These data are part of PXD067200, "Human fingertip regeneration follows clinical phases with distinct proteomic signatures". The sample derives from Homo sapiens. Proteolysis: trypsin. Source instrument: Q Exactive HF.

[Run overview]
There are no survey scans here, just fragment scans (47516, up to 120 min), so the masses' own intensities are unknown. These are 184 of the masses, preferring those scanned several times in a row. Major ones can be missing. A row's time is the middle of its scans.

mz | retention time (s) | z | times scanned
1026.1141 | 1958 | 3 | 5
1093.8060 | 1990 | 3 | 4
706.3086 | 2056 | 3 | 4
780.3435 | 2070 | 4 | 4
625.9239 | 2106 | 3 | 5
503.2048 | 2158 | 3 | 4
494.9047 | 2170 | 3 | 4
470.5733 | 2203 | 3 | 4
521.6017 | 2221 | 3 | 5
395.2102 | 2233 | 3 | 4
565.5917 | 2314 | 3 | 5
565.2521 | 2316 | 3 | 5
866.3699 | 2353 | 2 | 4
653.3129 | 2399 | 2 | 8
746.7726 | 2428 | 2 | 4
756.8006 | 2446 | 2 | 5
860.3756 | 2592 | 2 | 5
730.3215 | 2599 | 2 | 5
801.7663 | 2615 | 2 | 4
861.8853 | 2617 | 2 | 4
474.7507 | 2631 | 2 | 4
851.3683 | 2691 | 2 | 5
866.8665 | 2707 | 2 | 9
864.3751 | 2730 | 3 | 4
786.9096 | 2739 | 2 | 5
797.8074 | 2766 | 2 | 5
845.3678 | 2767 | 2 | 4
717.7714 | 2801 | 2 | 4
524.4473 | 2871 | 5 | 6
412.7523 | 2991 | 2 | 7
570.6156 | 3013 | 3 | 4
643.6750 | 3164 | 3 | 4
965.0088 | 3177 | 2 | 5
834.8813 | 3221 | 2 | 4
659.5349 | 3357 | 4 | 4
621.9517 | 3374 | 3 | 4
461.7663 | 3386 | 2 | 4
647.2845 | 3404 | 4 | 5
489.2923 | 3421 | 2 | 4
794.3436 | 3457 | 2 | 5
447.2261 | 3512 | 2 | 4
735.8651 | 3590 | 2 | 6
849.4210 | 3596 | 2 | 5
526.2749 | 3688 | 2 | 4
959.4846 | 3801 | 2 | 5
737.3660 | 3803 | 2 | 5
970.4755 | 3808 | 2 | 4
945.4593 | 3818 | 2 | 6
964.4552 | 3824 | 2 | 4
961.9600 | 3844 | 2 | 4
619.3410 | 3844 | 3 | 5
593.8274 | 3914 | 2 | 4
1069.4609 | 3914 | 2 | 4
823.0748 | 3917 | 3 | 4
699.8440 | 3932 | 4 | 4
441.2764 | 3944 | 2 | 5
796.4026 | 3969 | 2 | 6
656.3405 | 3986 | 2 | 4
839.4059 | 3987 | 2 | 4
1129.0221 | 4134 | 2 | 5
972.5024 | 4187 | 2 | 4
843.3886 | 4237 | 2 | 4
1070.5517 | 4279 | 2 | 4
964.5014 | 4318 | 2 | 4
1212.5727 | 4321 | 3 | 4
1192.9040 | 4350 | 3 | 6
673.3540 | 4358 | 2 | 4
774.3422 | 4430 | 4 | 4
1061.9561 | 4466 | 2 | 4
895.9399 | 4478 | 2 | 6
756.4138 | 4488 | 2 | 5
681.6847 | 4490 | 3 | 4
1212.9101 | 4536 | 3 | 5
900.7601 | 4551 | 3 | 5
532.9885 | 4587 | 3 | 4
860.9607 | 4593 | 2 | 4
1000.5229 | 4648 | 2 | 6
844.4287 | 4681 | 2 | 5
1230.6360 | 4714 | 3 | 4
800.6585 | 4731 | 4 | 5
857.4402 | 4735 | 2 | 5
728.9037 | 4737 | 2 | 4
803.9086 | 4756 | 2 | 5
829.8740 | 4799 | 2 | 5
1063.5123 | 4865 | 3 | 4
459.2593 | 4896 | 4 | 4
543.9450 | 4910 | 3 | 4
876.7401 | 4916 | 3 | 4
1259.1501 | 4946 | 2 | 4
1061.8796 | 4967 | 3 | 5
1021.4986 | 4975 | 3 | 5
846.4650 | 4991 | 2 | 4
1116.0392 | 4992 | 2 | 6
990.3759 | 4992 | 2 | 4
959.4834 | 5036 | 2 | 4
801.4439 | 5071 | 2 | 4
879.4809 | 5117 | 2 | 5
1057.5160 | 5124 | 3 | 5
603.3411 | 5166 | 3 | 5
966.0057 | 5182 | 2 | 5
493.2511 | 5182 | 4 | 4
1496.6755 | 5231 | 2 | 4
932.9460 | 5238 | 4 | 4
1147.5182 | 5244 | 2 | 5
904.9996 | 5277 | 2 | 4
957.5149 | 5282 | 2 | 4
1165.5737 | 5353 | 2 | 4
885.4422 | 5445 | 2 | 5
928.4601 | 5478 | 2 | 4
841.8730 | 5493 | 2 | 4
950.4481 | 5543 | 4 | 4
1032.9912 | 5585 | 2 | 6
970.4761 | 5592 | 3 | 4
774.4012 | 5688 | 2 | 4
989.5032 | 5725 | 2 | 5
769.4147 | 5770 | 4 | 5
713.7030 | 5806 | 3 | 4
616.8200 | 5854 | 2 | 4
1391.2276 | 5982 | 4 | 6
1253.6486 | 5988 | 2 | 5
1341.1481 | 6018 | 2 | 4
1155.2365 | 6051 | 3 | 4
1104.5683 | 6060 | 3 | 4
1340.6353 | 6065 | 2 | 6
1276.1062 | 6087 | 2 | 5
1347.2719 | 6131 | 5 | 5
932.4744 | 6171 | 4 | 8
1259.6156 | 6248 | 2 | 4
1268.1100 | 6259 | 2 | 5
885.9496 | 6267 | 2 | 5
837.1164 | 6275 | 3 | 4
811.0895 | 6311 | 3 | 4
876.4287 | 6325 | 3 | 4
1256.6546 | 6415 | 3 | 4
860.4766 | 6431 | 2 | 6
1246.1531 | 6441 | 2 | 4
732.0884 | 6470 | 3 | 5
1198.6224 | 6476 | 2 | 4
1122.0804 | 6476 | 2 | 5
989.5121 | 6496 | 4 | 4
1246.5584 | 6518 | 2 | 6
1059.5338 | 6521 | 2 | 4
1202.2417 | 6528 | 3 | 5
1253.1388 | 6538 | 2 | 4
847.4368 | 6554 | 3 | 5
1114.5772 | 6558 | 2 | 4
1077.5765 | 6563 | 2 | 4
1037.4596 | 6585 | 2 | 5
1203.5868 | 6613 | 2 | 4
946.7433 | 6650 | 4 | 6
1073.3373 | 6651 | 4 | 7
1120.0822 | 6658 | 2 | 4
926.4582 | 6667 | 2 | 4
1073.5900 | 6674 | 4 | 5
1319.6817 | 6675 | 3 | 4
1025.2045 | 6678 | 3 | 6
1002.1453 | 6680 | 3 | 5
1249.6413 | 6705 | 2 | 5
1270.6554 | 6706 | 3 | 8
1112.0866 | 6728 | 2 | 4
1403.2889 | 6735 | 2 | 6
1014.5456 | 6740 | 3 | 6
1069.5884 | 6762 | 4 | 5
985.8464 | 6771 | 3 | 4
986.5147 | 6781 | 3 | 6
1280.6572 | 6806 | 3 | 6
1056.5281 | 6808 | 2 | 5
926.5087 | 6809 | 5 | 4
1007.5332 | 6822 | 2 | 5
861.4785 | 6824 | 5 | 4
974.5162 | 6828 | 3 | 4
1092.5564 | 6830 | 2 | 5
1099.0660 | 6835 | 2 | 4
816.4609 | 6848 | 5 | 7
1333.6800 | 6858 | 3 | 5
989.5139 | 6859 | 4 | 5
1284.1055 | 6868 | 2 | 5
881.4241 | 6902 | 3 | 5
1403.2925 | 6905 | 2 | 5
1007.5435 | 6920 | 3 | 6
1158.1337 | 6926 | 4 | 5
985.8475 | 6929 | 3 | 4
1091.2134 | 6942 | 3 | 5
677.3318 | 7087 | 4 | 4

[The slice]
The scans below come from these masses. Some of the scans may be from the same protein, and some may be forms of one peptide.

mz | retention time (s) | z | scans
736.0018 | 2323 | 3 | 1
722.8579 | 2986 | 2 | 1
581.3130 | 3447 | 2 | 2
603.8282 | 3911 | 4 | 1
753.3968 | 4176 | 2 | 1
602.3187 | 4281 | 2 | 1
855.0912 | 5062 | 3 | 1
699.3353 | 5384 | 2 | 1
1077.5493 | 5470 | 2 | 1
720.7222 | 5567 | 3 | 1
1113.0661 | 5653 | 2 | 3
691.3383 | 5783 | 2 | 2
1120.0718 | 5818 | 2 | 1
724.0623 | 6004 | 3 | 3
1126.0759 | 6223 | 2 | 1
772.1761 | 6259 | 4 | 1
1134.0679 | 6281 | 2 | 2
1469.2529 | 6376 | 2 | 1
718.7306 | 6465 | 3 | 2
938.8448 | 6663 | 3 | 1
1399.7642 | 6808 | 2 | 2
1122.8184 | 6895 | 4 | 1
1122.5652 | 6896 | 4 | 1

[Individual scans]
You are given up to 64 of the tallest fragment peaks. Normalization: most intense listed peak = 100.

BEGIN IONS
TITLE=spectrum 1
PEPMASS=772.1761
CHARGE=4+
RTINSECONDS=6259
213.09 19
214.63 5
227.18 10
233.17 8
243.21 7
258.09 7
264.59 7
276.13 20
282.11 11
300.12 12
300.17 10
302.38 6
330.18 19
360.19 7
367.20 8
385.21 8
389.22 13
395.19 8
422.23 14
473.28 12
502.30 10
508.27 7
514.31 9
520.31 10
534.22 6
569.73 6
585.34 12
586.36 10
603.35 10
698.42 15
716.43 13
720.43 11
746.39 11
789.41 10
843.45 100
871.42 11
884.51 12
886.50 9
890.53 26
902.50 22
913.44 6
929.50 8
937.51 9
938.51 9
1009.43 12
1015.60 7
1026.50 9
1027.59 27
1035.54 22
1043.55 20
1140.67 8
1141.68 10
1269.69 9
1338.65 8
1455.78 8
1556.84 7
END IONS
Candidates: {"FQILTLWLPDSLTTWEIHGLSLSK(+58.01)TK": "30%", "other": "70%"}
Protein: Complement C4-B (C4B, P0C0L5) (or a close relative), if the peptide is right
Assigned peaks: 276.13 b2 | 282.11 int. PDS-H2O | 300.12 int. PDS | 389.22 b3 | 502.30 b4 | 514.31 int. LTLW | 585.34 b5-H2O | 603.35 b5 | 698.42 b6-H2O | 716.43 b6 | 884.51 b7-H2O | 886.50 y15 2+ | 902.50 b7 | 937.51 y24 3+ | 1015.60 b8 | 1141.68 y10

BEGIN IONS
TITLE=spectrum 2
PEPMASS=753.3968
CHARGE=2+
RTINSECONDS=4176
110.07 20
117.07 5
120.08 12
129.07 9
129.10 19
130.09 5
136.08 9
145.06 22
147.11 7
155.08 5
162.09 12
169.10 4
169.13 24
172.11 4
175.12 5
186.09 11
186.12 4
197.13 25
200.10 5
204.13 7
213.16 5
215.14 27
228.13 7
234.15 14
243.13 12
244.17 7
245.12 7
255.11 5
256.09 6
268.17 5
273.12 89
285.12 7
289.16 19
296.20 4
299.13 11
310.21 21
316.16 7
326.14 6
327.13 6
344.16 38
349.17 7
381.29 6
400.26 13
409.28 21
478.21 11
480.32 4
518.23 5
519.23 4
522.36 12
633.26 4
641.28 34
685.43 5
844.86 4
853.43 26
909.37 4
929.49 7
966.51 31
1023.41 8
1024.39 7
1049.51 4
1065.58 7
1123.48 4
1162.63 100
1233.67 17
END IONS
Candidates: {"SGQAPVLVIYEDSK": "99%"}
Protein: Immunoglobulin lambda variable 3-10 (IGLV3-10, A0A075B6K4)
Assigned peaks: 117.07 a2 | 129.10 y1-H2O | 130.09 y1-NH3 | 136.08 imm(Y) | 145.06 b2 | 147.11 y1 | 169.10 int. AP | 169.13 int. PV-CO | 172.11 int. QA-CO | 186.09 int. GQ | 197.13 int. PV | 200.10 int. QA | 213.16 int. VL | 234.15 y2 | 245.12 a3 | 255.11 b3-H2O | 256.09 b3-NH3 | 268.17 int. APV | 273.12 b3 | 310.21 int. PVL | 316.16 a4 | 326.14 b4-H2O | 327.13 b4-NH3 | 344.16 b4 | 349.17 y3 | 409.28 int. PVLV | 478.21 y4 | 522.36 int. PVLVI | 641.28 y5 | 685.43 int. PVLVIY | 853.43 y7 | 966.51 y8 | 1065.58 y9 | 1162.63 y10 | 1233.67 y11
Probably co-isolated: EIINVGHSFHVNFEDNDNR, 3+, precursor 752.69. Ions: 175.12 y1 | 243.13 b2 | 289.16 y2 | 518.23 y4 | 633.26 y5 | 909.37 y7 | 1023.41 y8

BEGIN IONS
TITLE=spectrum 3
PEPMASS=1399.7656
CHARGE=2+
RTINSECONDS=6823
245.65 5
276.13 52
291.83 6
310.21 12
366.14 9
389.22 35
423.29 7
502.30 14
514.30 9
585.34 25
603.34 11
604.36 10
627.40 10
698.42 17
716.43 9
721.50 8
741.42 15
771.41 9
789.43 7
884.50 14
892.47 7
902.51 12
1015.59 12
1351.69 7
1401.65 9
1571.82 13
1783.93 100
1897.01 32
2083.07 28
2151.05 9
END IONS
Candidates: {"FQILTLWLPDSLTTWEIHGLSLSK": "90%"}
Protein: Complement C4-B (C4B, P0C0L5) (or a close relative)
Assigned peaks: 276.13 b2 | 389.22 b3 | 502.30 b4 | 514.30 int. LTLW | 585.34 b5-H2O | 603.34 b5 | 604.36 y6 | 698.42 b6-H2O | 716.43 b6 | 741.42 y7 | 884.50 b7-H2O | 892.47 y16 2+ | 902.51 b7 | 1015.59 b8 | 1571.82 y14 | 1783.93 y16 | 1897.01 y17 | 2083.07 y18

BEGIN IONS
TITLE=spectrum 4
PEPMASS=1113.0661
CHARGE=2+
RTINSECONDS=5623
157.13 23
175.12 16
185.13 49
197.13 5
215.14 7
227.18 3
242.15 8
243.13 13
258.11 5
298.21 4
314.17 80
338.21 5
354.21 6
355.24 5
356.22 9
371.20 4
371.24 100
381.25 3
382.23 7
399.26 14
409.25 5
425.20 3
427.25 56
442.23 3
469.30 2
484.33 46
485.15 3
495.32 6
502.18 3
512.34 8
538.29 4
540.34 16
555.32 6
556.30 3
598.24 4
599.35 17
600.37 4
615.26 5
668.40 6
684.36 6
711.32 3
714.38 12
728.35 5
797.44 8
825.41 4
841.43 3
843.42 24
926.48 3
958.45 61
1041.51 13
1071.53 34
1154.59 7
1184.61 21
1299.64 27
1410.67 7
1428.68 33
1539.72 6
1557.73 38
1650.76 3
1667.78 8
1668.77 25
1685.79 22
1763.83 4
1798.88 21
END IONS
Candidates: {"ALEILQEEDLIDEDDIPVR": "99%"}
Protein: Complement C4-B (C4B, P0C0L5) (or a close relative)
Assigned peaks: 157.13 a2 | 175.12 y1 | 185.13 b2 | 197.13 int. PV | 215.14 int. LE-CO | 227.18 int. IL | 242.15 int. LQ | 243.13 int. LE | 258.11 int. QE | 314.17 b3 | 338.21 int. LEI-H2O | 354.21 y3-NH3 | 355.24 int. ILQ | 356.22 int. LEI | 371.24 y3 | 399.26 a4 | 409.25 b4-H2O | 427.25 b4 | 469.30 int. LEIL | 484.33 y4 | 502.18 int. QEED | 512.34 a5 | 540.34 b5 | 599.35 y5 | 668.40 b6 | 714.38 y6 | 797.44 b7 | 825.41 y7-H2O | 843.42 y7 | 926.48 b8 | 958.45 y8 | 1041.51 b9 | 1071.53 y9 | 1154.59 b10 | 1184.61 y10 | 1299.64 y11 | 1410.67 y12-H2O | 1428.68 y12 | 1539.72 y13-H2O | 1557.73 y13 | 1667.78 y14-H2O | 1668.77 y14-NH3 | 1685.79 y14 | 1798.88 y15

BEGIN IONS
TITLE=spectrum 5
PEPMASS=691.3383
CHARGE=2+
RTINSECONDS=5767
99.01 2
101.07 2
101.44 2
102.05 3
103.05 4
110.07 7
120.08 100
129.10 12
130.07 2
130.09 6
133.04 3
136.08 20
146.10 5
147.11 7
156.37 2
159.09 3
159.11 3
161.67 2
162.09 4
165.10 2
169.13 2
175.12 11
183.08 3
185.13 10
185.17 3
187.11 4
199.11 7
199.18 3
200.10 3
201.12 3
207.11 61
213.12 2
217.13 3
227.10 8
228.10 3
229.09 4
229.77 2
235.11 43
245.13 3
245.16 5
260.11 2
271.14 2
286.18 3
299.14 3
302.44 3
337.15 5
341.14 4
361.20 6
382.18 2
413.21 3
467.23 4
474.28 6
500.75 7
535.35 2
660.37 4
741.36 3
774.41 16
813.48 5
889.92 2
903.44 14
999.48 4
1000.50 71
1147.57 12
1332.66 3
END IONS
Candidates: {"SFFPENWLWR": "99%"}
Protein: Complement C4-B (C4B, P0C0L5) (or a close relative)
Assigned peaks: 102.05 imm(E) | 120.08 imm(F) | 159.09 imm(W) | 175.12 y1 | 199.11 int. PE-CO | 207.11 a2 | 227.10 int. PE | 235.11 b2 | 361.20 y2 | 382.18 b3 | 474.28 y3 | 500.75 y7 2+ | 660.37 y4 | 774.41 y5 | 903.44 y6 | 1000.50 y7 | 1147.57 y8

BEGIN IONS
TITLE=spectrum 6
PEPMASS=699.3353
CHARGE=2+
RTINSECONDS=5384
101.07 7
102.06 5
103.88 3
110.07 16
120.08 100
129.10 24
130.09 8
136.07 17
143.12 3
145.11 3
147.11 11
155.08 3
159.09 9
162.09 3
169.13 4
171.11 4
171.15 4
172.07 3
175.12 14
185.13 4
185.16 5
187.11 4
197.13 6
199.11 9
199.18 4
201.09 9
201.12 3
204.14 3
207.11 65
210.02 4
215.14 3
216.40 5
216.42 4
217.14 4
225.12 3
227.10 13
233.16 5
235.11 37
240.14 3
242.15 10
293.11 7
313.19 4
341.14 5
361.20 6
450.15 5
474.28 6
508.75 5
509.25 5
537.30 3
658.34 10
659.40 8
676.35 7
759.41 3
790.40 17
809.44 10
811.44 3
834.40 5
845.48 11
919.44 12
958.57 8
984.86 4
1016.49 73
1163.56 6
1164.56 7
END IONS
Compared with scan 5, this peptide measures about 15.99 Da heavier. The peaks in common include that scan's b2, y1, y2 and y3. Shifted by that mass, divided by the ion's charge: that scan's y4 to 676.35, y5 to 790.40, y6 to 919.44, y7 to 1016.49, y7 2+ to 508.75.
Candidates: {"SFFPENW(+15.99)LWR": "90%"}
Protein: Complement C4-B (C4B, P0C0L5) (or a close relative)
Assigned peaks: 102.06 imm(E) | 120.08 imm(F) | 159.09 imm(W) | 175.12 y1 | 199.11 int. PE-CO | 207.11 a2 | 227.10 int. PE | 235.11 b2 | 341.14 int. PEN | 361.20 y2 | 474.28 y3 | 508.75 y7 2+ | 509.25 y7 2+ isotope | 658.34 y4-H2O | 676.35 y4 | 790.40 y5 | 919.44 y6 | 1016.49 y7 | 1163.56 y8 | 1164.56 y8 isotope

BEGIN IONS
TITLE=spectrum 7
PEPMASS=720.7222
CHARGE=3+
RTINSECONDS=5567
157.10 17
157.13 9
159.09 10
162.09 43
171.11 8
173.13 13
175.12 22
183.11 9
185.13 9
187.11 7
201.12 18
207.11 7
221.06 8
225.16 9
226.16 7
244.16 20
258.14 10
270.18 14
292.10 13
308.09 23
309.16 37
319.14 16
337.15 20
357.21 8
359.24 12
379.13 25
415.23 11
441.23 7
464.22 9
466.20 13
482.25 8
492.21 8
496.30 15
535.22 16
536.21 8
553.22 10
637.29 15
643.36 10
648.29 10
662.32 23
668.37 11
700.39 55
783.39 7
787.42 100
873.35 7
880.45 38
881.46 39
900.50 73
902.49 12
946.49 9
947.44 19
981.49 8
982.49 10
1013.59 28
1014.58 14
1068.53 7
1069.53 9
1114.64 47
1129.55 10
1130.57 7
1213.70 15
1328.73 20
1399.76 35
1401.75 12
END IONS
Candidates: {"VGLSGM(+31.99)AIADVTLLSGFHALR": "85%", "other": "15%"}
Protein: Complement C4-B (C4B, P0C0L5) (or a close relative)
Assigned peaks: 157.10 b2 | 157.13 int. AI-CO | 171.11 int. GL | 173.13 int. LS-CO | 175.12 y1 | 183.11 int. LS-H2O | 185.13 int. AI | 201.12 int. LS | 221.06 int. GM(+31.99) | 258.14 int. GLS | 270.18 b3 | 292.10 int. GM(+31.99)A | 308.09 int. SGM(+31.99) | 357.21 b4 | 359.24 y3 | 379.13 int. SGM(+31.99)A | 496.30 y4 | 643.36 y5 | 648.29 b7 | 700.39 y6 | 787.42 y7 | 900.50 y8 | 947.44 b10 | 1013.59 y9 | 1114.64 y10 | 1129.55 b12-H2O | 1213.70 y11 | 1328.73 y12 | 1399.76 y13

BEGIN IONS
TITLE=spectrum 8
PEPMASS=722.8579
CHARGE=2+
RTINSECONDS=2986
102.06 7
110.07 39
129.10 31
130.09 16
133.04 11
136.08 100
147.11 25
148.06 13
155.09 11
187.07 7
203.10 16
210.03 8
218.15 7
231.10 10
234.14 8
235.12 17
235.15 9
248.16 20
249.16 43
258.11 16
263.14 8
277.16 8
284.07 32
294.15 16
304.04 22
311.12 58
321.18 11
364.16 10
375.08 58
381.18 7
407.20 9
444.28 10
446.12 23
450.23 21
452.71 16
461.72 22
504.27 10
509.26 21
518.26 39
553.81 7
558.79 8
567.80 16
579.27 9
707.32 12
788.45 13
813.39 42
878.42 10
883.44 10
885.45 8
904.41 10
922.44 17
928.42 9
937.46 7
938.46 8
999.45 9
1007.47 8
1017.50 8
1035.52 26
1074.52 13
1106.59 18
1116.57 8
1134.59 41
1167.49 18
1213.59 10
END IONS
Candidates: {"EGAIHREELVYE": "99%"}
Protein: Complement C4-B (C4B, P0C0L5) (or a close relative)
Assigned peaks: 102.06 a1 | 110.07 imm(H) | 136.08 imm(Y) | 148.06 y1 | 187.07 b2 | 235.15 int. VY-CO | 258.11 b3 | 263.14 int. VY | 311.12 y2 | 452.71 b8-H2O 2+ | 461.72 b8 2+ | 509.26 b9-H2O 2+ | 518.26 b9 2+ | 558.79 b10-H2O 2+ | 567.80 b10 2+ | 922.44 b8 | 937.46 y7 | 938.46 y7 isotope | 1035.52 b9 | 1074.52 y8 | 1106.59 a10 | 1116.57 b10-H2O | 1134.59 b10

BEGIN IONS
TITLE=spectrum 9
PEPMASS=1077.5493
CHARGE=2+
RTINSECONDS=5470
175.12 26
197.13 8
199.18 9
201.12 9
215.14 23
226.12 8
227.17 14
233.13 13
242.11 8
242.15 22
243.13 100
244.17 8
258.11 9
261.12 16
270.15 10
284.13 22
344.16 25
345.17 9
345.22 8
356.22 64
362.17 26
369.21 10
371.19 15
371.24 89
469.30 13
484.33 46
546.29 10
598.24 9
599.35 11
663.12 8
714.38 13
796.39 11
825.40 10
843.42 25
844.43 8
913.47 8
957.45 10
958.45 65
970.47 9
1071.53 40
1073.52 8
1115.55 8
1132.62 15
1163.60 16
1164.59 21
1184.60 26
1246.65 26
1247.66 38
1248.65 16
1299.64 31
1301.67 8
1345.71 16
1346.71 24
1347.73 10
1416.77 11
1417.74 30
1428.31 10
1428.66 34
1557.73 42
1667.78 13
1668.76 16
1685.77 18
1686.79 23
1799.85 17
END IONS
Compared with scan 4, the neutral mass is about 71.03 Da lighter. The peaks in common include scan 4's y7, y8, y9, y10, y11, y12, y13 and y14. Moved by the same mass: scan 4's b3 to 243.13 (b2 here), b4 to 356.22 (b3 here), b5 to 469.30 (b4 here), b9 to 970.47 (b8 here).
Candidates: {"LEILQEEDLIDEDDIPVR": "99%"}
Protein: Complement C4-B (C4B, P0C0L5) (or a close relative)
Assigned peaks: 175.12 y1 | 197.13 int. PV | 199.18 int. IL-CO | 215.14 a2 | 227.17 int. IL | 242.15 int. LQ | 243.13 b2 | 258.11 int. QE | 356.22 b3 | 371.19 int. LQE | 371.24 y3 | 469.30 b4 | 484.33 y4 | 599.35 y5 | 714.38 y6 | 825.40 y7-H2O | 843.42 y7 | 958.45 y8 | 970.47 b8 | 1071.53 y9 | 1184.60 y10 | 1299.64 y11 | 1428.66 y12 | 1557.73 y13 | 1667.78 y14-H2O | 1668.76 y14-NH3 | 1685.77 y14 | 1686.79 y14 isotope

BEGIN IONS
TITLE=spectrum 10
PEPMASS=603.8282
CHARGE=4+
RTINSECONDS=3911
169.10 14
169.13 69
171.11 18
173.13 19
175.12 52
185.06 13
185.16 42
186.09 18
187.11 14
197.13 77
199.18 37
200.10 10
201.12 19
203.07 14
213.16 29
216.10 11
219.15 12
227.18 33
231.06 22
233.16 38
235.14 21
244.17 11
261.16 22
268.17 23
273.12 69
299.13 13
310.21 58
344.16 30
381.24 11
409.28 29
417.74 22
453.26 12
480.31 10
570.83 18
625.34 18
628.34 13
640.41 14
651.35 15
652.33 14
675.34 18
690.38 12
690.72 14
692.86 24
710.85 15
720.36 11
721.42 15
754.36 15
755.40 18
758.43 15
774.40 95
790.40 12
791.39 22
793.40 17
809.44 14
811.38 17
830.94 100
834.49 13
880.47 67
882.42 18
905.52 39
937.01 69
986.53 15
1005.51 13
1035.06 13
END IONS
Candidates: {"SGQAPVLVIYEDSKR(+14.02)PSGIPER": "45%", "SGQAPVLVIYEDSK(+14.02)RPSGIPER": "20%", "SGQAPVLVIYEDSKRPSGIPE(+14.02)R": "15%", "SGQAPVLVIYED(+14.02)SKRPSGIPER": "5%", "other": "15%"}
The fragments leave the site open.
Protein: Immunoglobulin lambda variable 3-10 (IGLV3-10, A0A075B6K4)
Assigned peaks under the best match: 175.12 y1 | 268.17 int. APV | 273.12 b3 | 310.21 int. PVL | 344.16 b4 | 409.28 int. PVLV | 570.83 y10 2+ | 628.34 y11 2+ | 690.38 y18 3+ | 692.86 y12 2+ | 755.40 y7 | 774.40 y13 2+ | 830.94 y14 2+ | 880.47 y15 2+ | 937.01 y16 2+ | 986.53 y17 2+ | 1035.06 y18 2+

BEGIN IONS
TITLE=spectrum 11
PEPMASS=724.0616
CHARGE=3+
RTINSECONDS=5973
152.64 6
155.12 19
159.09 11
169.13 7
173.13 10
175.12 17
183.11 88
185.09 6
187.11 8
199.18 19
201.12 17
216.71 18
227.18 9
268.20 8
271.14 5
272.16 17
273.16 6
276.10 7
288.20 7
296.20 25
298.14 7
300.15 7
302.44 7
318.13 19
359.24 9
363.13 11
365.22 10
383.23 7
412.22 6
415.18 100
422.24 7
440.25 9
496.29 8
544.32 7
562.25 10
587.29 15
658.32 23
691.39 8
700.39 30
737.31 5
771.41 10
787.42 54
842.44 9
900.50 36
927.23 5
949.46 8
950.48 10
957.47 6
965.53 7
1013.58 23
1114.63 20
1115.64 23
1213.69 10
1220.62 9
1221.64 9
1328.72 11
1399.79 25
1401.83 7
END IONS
Compared with scan 7, the neutral mass is about 10.02 Da heavier. Recurring here: scan 7's y6, y7, y8, y9, y10, y11, y12 and y13. Shifted by that mass: scan 7's b7 to 658.32, b10 to 957.47.
Candidates: {"(+26.02)-VGLSGM(+15.99)AIADVTLLSGFHALR": "90%"}
Protein: Complement C4-B (C4B, P0C0L5) (or a close relative)
Assigned peaks: 155.12 a2 | 173.13 int. LS-CO | 175.12 y1 | 183.11 b2 | 199.18 int. LL-CO | 201.12 int. LS | 227.18 int. LL | 268.20 a3 | 276.10 int. GM(+15.99)A | 288.20 y2 | 296.20 b3 | 300.15 int. IAD | 359.24 y3 | 363.13 int. SGM(+15.99)A | 365.22 b4-H2O | 383.23 b4 | 422.24 b5-H2O | 440.25 b5 | 496.29 y4 | 587.29 b6 | 658.32 b7 | 691.39 y13-H2O 2+ | 700.39 y6 | 771.41 b8 | 787.42 y7 | 842.44 b9 | 900.50 y8 | 957.47 b10 | 1013.58 y9 | 1114.63 y10 | 1115.64 y10 isotope | 1213.69 y11 | 1328.72 y12 | 1399.79 y13

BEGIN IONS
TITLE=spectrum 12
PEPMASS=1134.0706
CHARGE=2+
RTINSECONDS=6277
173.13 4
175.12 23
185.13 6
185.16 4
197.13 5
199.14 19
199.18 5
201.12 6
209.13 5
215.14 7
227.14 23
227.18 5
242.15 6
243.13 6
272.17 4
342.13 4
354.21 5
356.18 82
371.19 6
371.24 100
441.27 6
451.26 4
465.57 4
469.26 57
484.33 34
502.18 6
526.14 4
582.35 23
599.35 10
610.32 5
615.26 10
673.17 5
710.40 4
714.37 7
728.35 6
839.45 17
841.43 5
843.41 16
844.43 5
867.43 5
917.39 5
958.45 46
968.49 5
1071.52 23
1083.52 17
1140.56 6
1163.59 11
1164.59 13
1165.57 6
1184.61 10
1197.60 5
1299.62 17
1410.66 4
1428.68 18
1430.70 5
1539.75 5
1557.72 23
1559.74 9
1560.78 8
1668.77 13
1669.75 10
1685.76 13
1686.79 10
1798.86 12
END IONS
Against scan 4, the neutral mass is about 42.01 Da heavier. Shared peaks include scan 4's y8, y9, y10, y11, y12, y13, y14 and y15. Moved by the same mass: that scan's b2 to 227.14, b3 to 356.18, b4 to 469.26, b5 to 582.35, b6 to 710.40.
Candidates: {"(+42.01)-ALEILQEEDLIDEDDIPVR": "90%"}
Protein: Complement C4-B (C4B, P0C0L5) (or a close relative)
Assigned peaks: 175.12 y1 | 197.13 int. PV | 199.14 a2 | 199.18 int. IL-CO | 209.13 b2-H2O | 215.14 int. LE-CO | 227.14 b2 | 227.18 int. IL | 242.15 int. LQ | 243.13 int. LE | 354.21 y3-NH3 | 356.18 b3 | 371.19 int. LQE | 371.24 y3 | 441.27 a4 | 451.26 b4-H2O | 469.26 b4 | 484.33 y4 | 502.18 int. QEED | 582.35 b5 | 599.35 y5 | 710.40 b6 | 714.37 y6 | 839.45 b7 | 843.41 y7 | 958.45 y8 | 968.49 b8 | 1071.52 y9 | 1083.52 b9 | 1184.61 y10 | 1299.62 y11 | 1410.66 y12-H2O | 1428.68 y12 | 1539.75 y13-H2O | 1557.72 y13 | 1668.77 b14 | 1685.76 y14 | 1798.86 y15

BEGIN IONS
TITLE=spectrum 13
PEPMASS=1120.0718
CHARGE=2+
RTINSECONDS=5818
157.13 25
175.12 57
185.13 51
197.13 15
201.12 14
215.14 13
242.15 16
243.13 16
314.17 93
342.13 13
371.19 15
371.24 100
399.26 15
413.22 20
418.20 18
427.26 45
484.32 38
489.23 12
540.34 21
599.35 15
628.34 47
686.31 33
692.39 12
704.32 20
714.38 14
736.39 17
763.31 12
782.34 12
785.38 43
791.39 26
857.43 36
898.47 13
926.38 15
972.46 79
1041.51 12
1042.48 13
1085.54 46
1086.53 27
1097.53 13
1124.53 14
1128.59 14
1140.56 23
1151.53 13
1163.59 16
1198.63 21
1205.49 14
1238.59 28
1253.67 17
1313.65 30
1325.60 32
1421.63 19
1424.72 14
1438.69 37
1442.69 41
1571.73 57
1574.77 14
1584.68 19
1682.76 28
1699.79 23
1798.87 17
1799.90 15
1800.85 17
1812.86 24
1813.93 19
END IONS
Compared with scan 4, this peptide measures about 14.01 Da heavier. The peaks in common include that scan's b4, b5, b9, y1, y3, y4, y5 and y6. Shifted by that mass: scan 4's y7 to 857.43, y8 to 972.46, y9 to 1085.54, y10 to 1198.63, y11 to 1313.65.
Candidates: {"ALEILQEEDLIDE(+14.02)DDIPVR": "85%", "other": "15%"}
Protein: Complement C4-B (C4B, P0C0L5) (or a close relative)
Assigned peaks: 157.13 a2 | 175.12 y1 | 185.13 b2 | 197.13 int. PV | 215.14 int. LE-CO | 242.15 int. LQ | 243.13 int. LE | 314.17 b3 | 371.19 int. LQE | 371.24 y3 | 399.26 a4 | 427.26 b4 | 484.32 y4 | 540.34 b5 | 599.35 y5 | 714.38 y6 | 857.43 y7 | 972.46 y8 | 1041.51 b9 | 1085.54 y9 | 1198.63 y10 | 1313.65 y11 | 1442.69 y12 | 1571.73 y13 | 1682.76 y14-NH3 | 1699.79 y14 | 1812.86 y15

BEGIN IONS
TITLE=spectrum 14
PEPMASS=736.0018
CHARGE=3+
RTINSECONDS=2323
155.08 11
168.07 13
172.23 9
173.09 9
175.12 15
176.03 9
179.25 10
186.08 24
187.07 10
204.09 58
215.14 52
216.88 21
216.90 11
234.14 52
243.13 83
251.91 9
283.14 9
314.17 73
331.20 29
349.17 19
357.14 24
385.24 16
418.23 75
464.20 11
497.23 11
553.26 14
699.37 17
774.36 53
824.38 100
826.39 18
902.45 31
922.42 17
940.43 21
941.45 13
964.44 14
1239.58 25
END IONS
Candidates: {"LEAVSHTSDM(+15.99)HRGYADSPSK via the M+2 peak": "75%", "LEAVSHTSDMH(+15.99)RGYADSPSK via the M+2 peak": "5%", "other": "20%"}
The fragments leave the site open.
Protein: Adenylyl cyclase-associated protein 1 (CAP1, Q01518), if the peptide is right
Assigned peaks under the best match: 187.07 int. AD | 215.14 a2 | 234.14 y2 | 243.13 b2 | 314.17 b3 | 331.20 y3 | 418.23 y4 | 824.38 y8 | 922.42 b9-H2O

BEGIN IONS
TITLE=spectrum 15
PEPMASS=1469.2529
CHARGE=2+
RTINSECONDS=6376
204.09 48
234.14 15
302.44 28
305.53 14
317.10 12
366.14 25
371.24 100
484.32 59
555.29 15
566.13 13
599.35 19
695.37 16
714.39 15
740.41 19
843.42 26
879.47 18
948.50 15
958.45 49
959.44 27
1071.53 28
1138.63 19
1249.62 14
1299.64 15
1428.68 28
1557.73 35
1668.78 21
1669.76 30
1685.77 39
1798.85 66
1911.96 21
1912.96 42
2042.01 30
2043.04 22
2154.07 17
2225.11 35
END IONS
Candidates: {"GQ(+0.98)AGLQRALEILQEEDLIDEDDIPVR via the M+1 peak": "45%", "GQAGLQ(+0.98)RALEILQEEDLIDEDDIPVR via the M+1 peak": "30%", "GQAGLQRALEILQEEDLIDEDDIPVR via the M+2 peak": "10%"}
The 1 Da shift has two readings: isotope or deamidation.
Protein: Complement C4-B (C4B, P0C0L5) (or a close relative)
Assigned peaks under the best match: 371.24 y3 | 484.32 y4 | 599.35 y5 | 714.39 y6 | 843.42 y7 | 879.47 b9-NH3 | 958.45 y8 | 1071.53 y9 | 1138.63 b11 | 1299.64 y11 | 1428.68 y12 | 1557.73 y13 | 1668.78 y14-NH3 | 1685.77 y14 | 1798.85 y15 | 1911.96 y16 | 1912.96 y16 isotope | 2154.07 y18 | 2225.11 y19

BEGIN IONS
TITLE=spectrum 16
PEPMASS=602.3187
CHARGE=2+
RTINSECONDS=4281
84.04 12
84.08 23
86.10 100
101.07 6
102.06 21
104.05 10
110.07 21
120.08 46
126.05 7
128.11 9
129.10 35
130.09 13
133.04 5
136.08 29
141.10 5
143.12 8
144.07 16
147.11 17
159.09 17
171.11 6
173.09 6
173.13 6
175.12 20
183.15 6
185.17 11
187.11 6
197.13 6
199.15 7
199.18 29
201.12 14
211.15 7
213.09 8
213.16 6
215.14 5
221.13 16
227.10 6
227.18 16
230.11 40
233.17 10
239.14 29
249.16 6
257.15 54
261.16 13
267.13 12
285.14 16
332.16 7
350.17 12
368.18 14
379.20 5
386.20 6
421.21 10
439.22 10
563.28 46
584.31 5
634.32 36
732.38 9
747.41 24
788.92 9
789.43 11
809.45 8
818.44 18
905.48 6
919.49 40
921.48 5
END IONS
Candidates: {"(+42.01)-EITALAPSTMK": "65%", "other": "35%"}
Protein: Actin, cytoplasmic 2 (ACTG1, P63261) (or a close relative), if the peptide is right
Assigned peaks: 84.04 imm(E-H2O) | 84.08 imm(K-NH3) | 86.10 imm(L/I) | 102.06 imm(E) | 104.05 imm(M) | 129.10 y1-H2O | 130.09 y1-NH3 | 144.07 a1 | 147.11 y1 | 173.09 int. TA | 197.13 int. IT-H2O | 215.14 int. IT | 257.15 a2 | 267.13 b2-H2O | 285.14 b2 | 368.18 b3-H2O | 379.20 y3 | 439.22 b4-H2O | 563.28 y5 | 634.32 y6 | 747.41 y7 | 818.44 y8 | 919.49 y9

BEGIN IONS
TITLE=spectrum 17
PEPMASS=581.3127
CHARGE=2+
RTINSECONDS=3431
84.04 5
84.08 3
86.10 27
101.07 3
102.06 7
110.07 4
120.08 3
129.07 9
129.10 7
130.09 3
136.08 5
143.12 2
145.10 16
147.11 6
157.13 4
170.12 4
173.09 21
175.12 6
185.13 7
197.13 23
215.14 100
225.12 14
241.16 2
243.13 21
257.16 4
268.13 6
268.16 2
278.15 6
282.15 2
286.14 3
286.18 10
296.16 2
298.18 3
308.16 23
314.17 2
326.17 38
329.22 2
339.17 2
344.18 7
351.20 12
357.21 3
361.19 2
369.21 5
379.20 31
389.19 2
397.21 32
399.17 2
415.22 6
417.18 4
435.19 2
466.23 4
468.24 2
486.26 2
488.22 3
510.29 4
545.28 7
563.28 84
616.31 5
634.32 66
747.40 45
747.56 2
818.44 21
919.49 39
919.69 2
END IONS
Candidates: {"EITALAPSTMK": "99%"}
Protein: Actin, cytoplasmic 2 (ACTG1, P63261) (or a close relative)
Assigned peaks: 84.04 imm(E-H2O) | 84.08 imm(K-NH3) | 86.10 imm(L/I) | 102.06 a1 | 129.10 y1-H2O | 130.09 y1-NH3 | 145.10 int. TA-CO | 147.11 y1 | 157.13 int. AL-CO | 173.09 int. TA | 185.13 int. AL | 215.14 a2 | 225.12 b2-H2O | 243.13 b2 | 268.13 int. PST-H2O | 268.16 int. ITA-H2O | 278.15 y2 | 282.15 y5 2+ | 286.14 int. PST | 286.18 int. ITA | 326.17 b3-H2O | 344.18 b3 | 357.21 int. TALA | 361.19 y3-H2O | 369.21 int. LAPS | 379.20 y3 | 397.21 b4-H2O | 415.22 b4 | 466.23 y4 | 510.29 b5-H2O | 545.28 y5-H2O | 563.28 y5 | 616.31 y6-H2O | 634.32 y6 | 747.40 y7 | 818.44 y8 | 919.49 y9

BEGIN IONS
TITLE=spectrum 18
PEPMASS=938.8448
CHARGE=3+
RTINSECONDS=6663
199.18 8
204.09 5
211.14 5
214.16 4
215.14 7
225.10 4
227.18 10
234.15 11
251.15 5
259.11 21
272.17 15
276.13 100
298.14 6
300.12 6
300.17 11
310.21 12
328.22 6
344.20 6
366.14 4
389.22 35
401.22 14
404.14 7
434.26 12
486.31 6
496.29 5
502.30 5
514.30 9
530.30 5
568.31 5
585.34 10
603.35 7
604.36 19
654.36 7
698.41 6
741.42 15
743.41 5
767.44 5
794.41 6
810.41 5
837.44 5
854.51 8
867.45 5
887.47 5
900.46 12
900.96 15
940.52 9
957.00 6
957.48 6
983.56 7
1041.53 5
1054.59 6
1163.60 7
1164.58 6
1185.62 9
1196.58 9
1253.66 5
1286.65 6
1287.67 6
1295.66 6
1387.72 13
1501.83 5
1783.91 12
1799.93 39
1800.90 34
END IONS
Against scan 3, the neutral mass is about 16.00 Da heavier. Recurring here: that scan's b2, b3, b4, b5, y6 and y7. Shifted by that mass, divided by the ion's charge: scan 3's y16 to 1799.93, y16 2+ to 900.46.
Candidates: {"FQILTLWLPDSLTTW(+15.99)EIHGLSLSK": "90%"}
Protein: Complement C4-B (C4B, P0C0L5) (or a close relative)
Assigned peaks: 199.18 int. IL-CO | 211.14 int. LP | 215.14 int. LT | 227.18 int. IL | 234.15 y2 | 251.15 int. IH | 259.11 b2-NH3 | 272.17 int. LW-CO | 276.13 b2 | 300.12 int. PDS | 300.17 int. LW | 310.21 int. ILT-H2O | 328.22 int. ILT | 389.22 b3 | 401.22 int. TLW | 434.26 y4 | 502.30 b4 | 514.30 int. LTLW | 585.34 b5-H2O | 603.35 b5 | 604.36 y6 | 741.42 y7 | 794.41 y14 2+ | 854.51 y8 | 900.46 y16 2+ | 900.96 y16 2+ isotope | 957.00 y17 2+ | 983.56 y9 | 1041.53 y18-NH3 2+ | 1185.62 y10 | 1286.65 y11 | 1387.72 y12 | 1799.93 y16

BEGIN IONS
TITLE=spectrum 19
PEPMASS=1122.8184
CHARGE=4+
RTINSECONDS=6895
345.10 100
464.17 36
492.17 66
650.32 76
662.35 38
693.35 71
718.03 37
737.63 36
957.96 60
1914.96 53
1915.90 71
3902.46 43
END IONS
Candidates: {"NDDFIELDYTILLHNIASQEIIPWQM(+15.99)QVLWHPQYGTK via the M+3 peak": "35%", "NDDFIELDYTILLHNIASQEIIPWQMQVLW(+15.99)HPQYGTK via the M+3 peak": "10%", "NDDFIELDYTILLHNIASQEIIPW(+15.99)QMQVLWHPQYGTK via the M+3 peak": "10%", "other": "45%"}
The fragments leave the site open.
Protein: Latexin (LXN, Q9BS40), if the peptide is right
Assigned peaks under the best match: 345.10 b3 | 492.17 b4 | 693.35 y6 | 957.96 y15 2+

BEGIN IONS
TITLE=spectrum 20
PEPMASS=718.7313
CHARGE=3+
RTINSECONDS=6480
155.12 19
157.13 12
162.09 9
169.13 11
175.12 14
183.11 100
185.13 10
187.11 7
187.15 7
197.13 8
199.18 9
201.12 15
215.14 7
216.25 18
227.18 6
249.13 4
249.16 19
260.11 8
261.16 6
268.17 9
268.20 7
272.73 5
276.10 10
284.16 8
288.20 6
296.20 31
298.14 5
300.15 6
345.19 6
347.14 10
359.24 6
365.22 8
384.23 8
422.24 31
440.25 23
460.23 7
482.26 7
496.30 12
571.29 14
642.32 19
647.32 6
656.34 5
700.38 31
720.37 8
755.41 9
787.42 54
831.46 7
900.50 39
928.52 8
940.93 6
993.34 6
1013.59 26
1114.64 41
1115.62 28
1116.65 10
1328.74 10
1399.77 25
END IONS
Compared with scan 11, the neutral mass is about 15.99 Da lighter. Recurring here: scan 11's y4, y6, y7, y8, y9, y10, y12 and y13. Shifted by that mass: that scan's b6 to 571.29, b7 to 642.32, b8 to 755.41.
Candidates: {"(+26.02)-VGLSGMAIADVTLLSGFHALR": "90%"}
Protein: Complement C4-B (C4B, P0C0L5) (or a close relative)
Assigned peaks: 155.12 a2 | 157.13 int. AI-CO | 175.12 y1 | 183.11 b2 | 185.13 int. AI | 187.15 int. TL-CO | 197.13 int. TL-H2O | 201.12 int. LS | 215.14 int. TL | 260.11 int. GMA | 268.20 a3 | 276.10 int. SGM | 288.20 y2 | 296.20 b3 | 300.15 int. IAD | 347.14 int. SGMA | 359.24 y3 | 365.22 b4-H2O | 422.24 b5-H2O | 440.25 b5 | 496.30 y4 | 571.29 b6 | 642.32 b7 | 700.38 y6 | 755.41 b8 | 787.42 y7 | 900.50 y8 | 1013.59 y9 | 1114.64 y10 | 1328.74 y12 | 1399.77 y13

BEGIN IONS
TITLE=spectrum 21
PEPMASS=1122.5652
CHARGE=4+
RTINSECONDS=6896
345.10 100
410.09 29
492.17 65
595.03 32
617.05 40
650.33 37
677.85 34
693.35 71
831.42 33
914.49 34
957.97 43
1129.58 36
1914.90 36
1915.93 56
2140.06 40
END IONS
Candidates: {"NDDFIELDYTILLHNIASQEIIPWQM(+15.99)QVLWHPQYGTK via the M+2 peak": "45%", "NDDFIELDYTILLHNIASQEIIPW(+15.99)QMQVLWHPQYGTK via the M+2 peak": "10%", "other": "45%"}
The fragments leave the site open.
Protein: Latexin (LXN, Q9BS40), if the peptide is right
Assigned peaks under the best match: 345.10 b3 | 492.17 b4 | 693.35 y6 | 957.97 y15 2+ | 1129.58 y9 | 1914.90 y15

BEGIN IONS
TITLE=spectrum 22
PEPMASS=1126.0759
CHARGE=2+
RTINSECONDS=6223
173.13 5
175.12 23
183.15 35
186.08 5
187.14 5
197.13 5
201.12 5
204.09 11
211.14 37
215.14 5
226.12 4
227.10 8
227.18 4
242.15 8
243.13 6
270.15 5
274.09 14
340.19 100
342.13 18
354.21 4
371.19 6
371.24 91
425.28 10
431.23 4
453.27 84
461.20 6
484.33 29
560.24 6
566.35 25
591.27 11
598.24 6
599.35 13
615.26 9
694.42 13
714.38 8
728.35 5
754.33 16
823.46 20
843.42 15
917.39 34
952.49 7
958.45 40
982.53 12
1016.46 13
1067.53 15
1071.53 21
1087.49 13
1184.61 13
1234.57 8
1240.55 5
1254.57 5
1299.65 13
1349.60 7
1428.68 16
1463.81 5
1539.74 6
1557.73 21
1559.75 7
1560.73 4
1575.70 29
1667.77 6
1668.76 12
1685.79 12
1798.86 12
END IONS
Relative to scan 4, this peptide measures about 26.02 Da heavier. Recurring here: scan 4's y8, y9, y10, y11, y12, y13, y14 and y15. Shifted by that mass: scan 4's b2 to 211.14, b3 to 340.19, b4 to 453.27, b5 to 566.35, b6 to 694.42.
Candidates: {"(+26.02)-ALEILQEEDLIDEDDIPVR": "90%"}
Protein: Complement C4-B (C4B, P0C0L5) (or a close relative)
Assigned peaks: 175.12 y1 | 183.15 a2 | 197.13 int. PV | 211.14 b2 | 215.14 int. LE-CO | 227.18 int. IL | 242.15 int. LQ | 243.13 int. LE | 340.19 b3 | 354.21 y3-NH3 | 371.19 int. LQE | 371.24 y3 | 425.28 a4 | 453.27 b4 | 484.33 y4 | 566.35 b5 | 599.35 y5 | 694.42 b6 | 714.38 y6 | 823.46 b7 | 843.42 y7 | 952.49 b8 | 958.45 y8 | 1067.53 b9 | 1071.53 y9 | 1184.61 y10 | 1299.65 y11 | 1428.68 y12 | 1557.73 y13 | 1667.77 y14-H2O | 1668.76 y14-NH3 | 1685.79 y14 | 1798.86 y15

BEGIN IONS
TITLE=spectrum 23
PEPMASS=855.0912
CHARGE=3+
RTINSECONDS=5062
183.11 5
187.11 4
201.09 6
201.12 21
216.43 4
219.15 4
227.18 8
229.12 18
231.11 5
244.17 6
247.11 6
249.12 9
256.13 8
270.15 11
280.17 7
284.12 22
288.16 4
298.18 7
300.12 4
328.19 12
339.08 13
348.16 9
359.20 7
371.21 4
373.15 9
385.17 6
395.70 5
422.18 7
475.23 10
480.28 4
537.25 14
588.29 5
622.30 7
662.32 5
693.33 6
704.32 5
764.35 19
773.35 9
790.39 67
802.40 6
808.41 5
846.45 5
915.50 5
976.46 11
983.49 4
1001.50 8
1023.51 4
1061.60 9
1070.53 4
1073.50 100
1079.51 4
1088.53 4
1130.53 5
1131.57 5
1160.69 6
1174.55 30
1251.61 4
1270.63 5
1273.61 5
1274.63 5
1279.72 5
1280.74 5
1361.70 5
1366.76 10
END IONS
Candidates: unassigned

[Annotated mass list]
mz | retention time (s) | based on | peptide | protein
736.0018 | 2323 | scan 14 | LEAVSHTSDM(+15.99)HRGYADSPSK via the M+2 peak (uncertain) | CAP1, if the peptide is right
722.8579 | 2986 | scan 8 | EGAIHREELVYE | C4B (or a close relative)
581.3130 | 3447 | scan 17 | EITALAPSTMK | ACTG1 (or a close relative)
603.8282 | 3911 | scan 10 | SGQAPVLVIYEDSKR(+14.02)PSGIPER (site uncertain) | IGLV3-10
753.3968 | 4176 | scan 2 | SGQAPVLVIYEDSK | IGLV3-10
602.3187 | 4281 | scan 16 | (+42.01)-EITALAPSTMK (uncertain) | ACTG1 (or a close relative), if the peptide is right
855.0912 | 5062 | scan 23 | unknown | -
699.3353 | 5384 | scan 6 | SFFPENW(+15.99)LWR | C4B (or a close relative)
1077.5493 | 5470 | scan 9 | LEILQEEDLIDEDDIPVR | C4B (or a close relative)
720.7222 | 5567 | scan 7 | VGLSGM(+31.99)AIADVTLLSGFHALR | C4B (or a close relative)
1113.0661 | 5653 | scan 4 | ALEILQEEDLIDEDDIPVR | C4B (or a close relative)
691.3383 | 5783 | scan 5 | SFFPENWLWR | C4B (or a close relative)
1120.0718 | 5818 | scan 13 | ALEILQEEDLIDE(+14.02)DDIPVR | C4B (or a close relative)
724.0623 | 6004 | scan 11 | (+26.02)-VGLSGM(+15.99)AIADVTLLSGFHALR | C4B (or a close relative)
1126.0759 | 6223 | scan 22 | (+26.02)-ALEILQEEDLIDEDDIPVR | C4B (or a close relative)
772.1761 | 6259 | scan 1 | FQILTLWLPDSLTTWEIHGLSLSK(+58.01)TK (only a guess) | C4B (or a close relative), if the peptide is right
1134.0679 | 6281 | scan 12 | (+42.01)-ALEILQEEDLIDEDDIPVR | C4B (or a close relative)
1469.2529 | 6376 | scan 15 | GQ(+0.98)AGLQRALEILQEEDLIDEDDIPVR via the M+1 peak (uncertain) | C4B (or a close relative)
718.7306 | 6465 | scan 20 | (+26.02)-VGLSGMAIADVTLLSGFHALR | C4B (or a close relative)
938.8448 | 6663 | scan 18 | FQILTLWLPDSLTTW(+15.99)EIHGLSLSK | C4B (or a close relative)
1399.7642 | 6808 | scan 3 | FQILTLWLPDSLTTWEIHGLSLSK | C4B (or a close relative)
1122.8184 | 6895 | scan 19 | NDDFIELDYTILLHNIASQEIIPWQM(+15.99)QVLWHPQYGTK via the M+3 peak (only a guess) | LXN, if the peptide is right
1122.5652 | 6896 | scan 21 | NDDFIELDYTILLHNIASQEIIPWQM(+15.99)QVLWHPQYGTK via the M+2 peak (only a guess) | LXN, if the peptide is right

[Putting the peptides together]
- Scans 2 and 10: 2 peptides of Immunoglobulin lambda variable 3-10 (IGLV3-10, A0A075B6K4). These scans cover residues 58-79 of its 115 residues.
- Scans 3, 4, 5, 6, 7, 8, 9, 11, 12, 13, 15, 18, 20 and 22: 7 peptides of Complement C4-B (C4B, P0C0L5). These scans cover residues 750-785, 792-815, 936-947 and 1478-1498 of its 1744 residues. Each could also come from a close relative. Scan 1 may belong here too.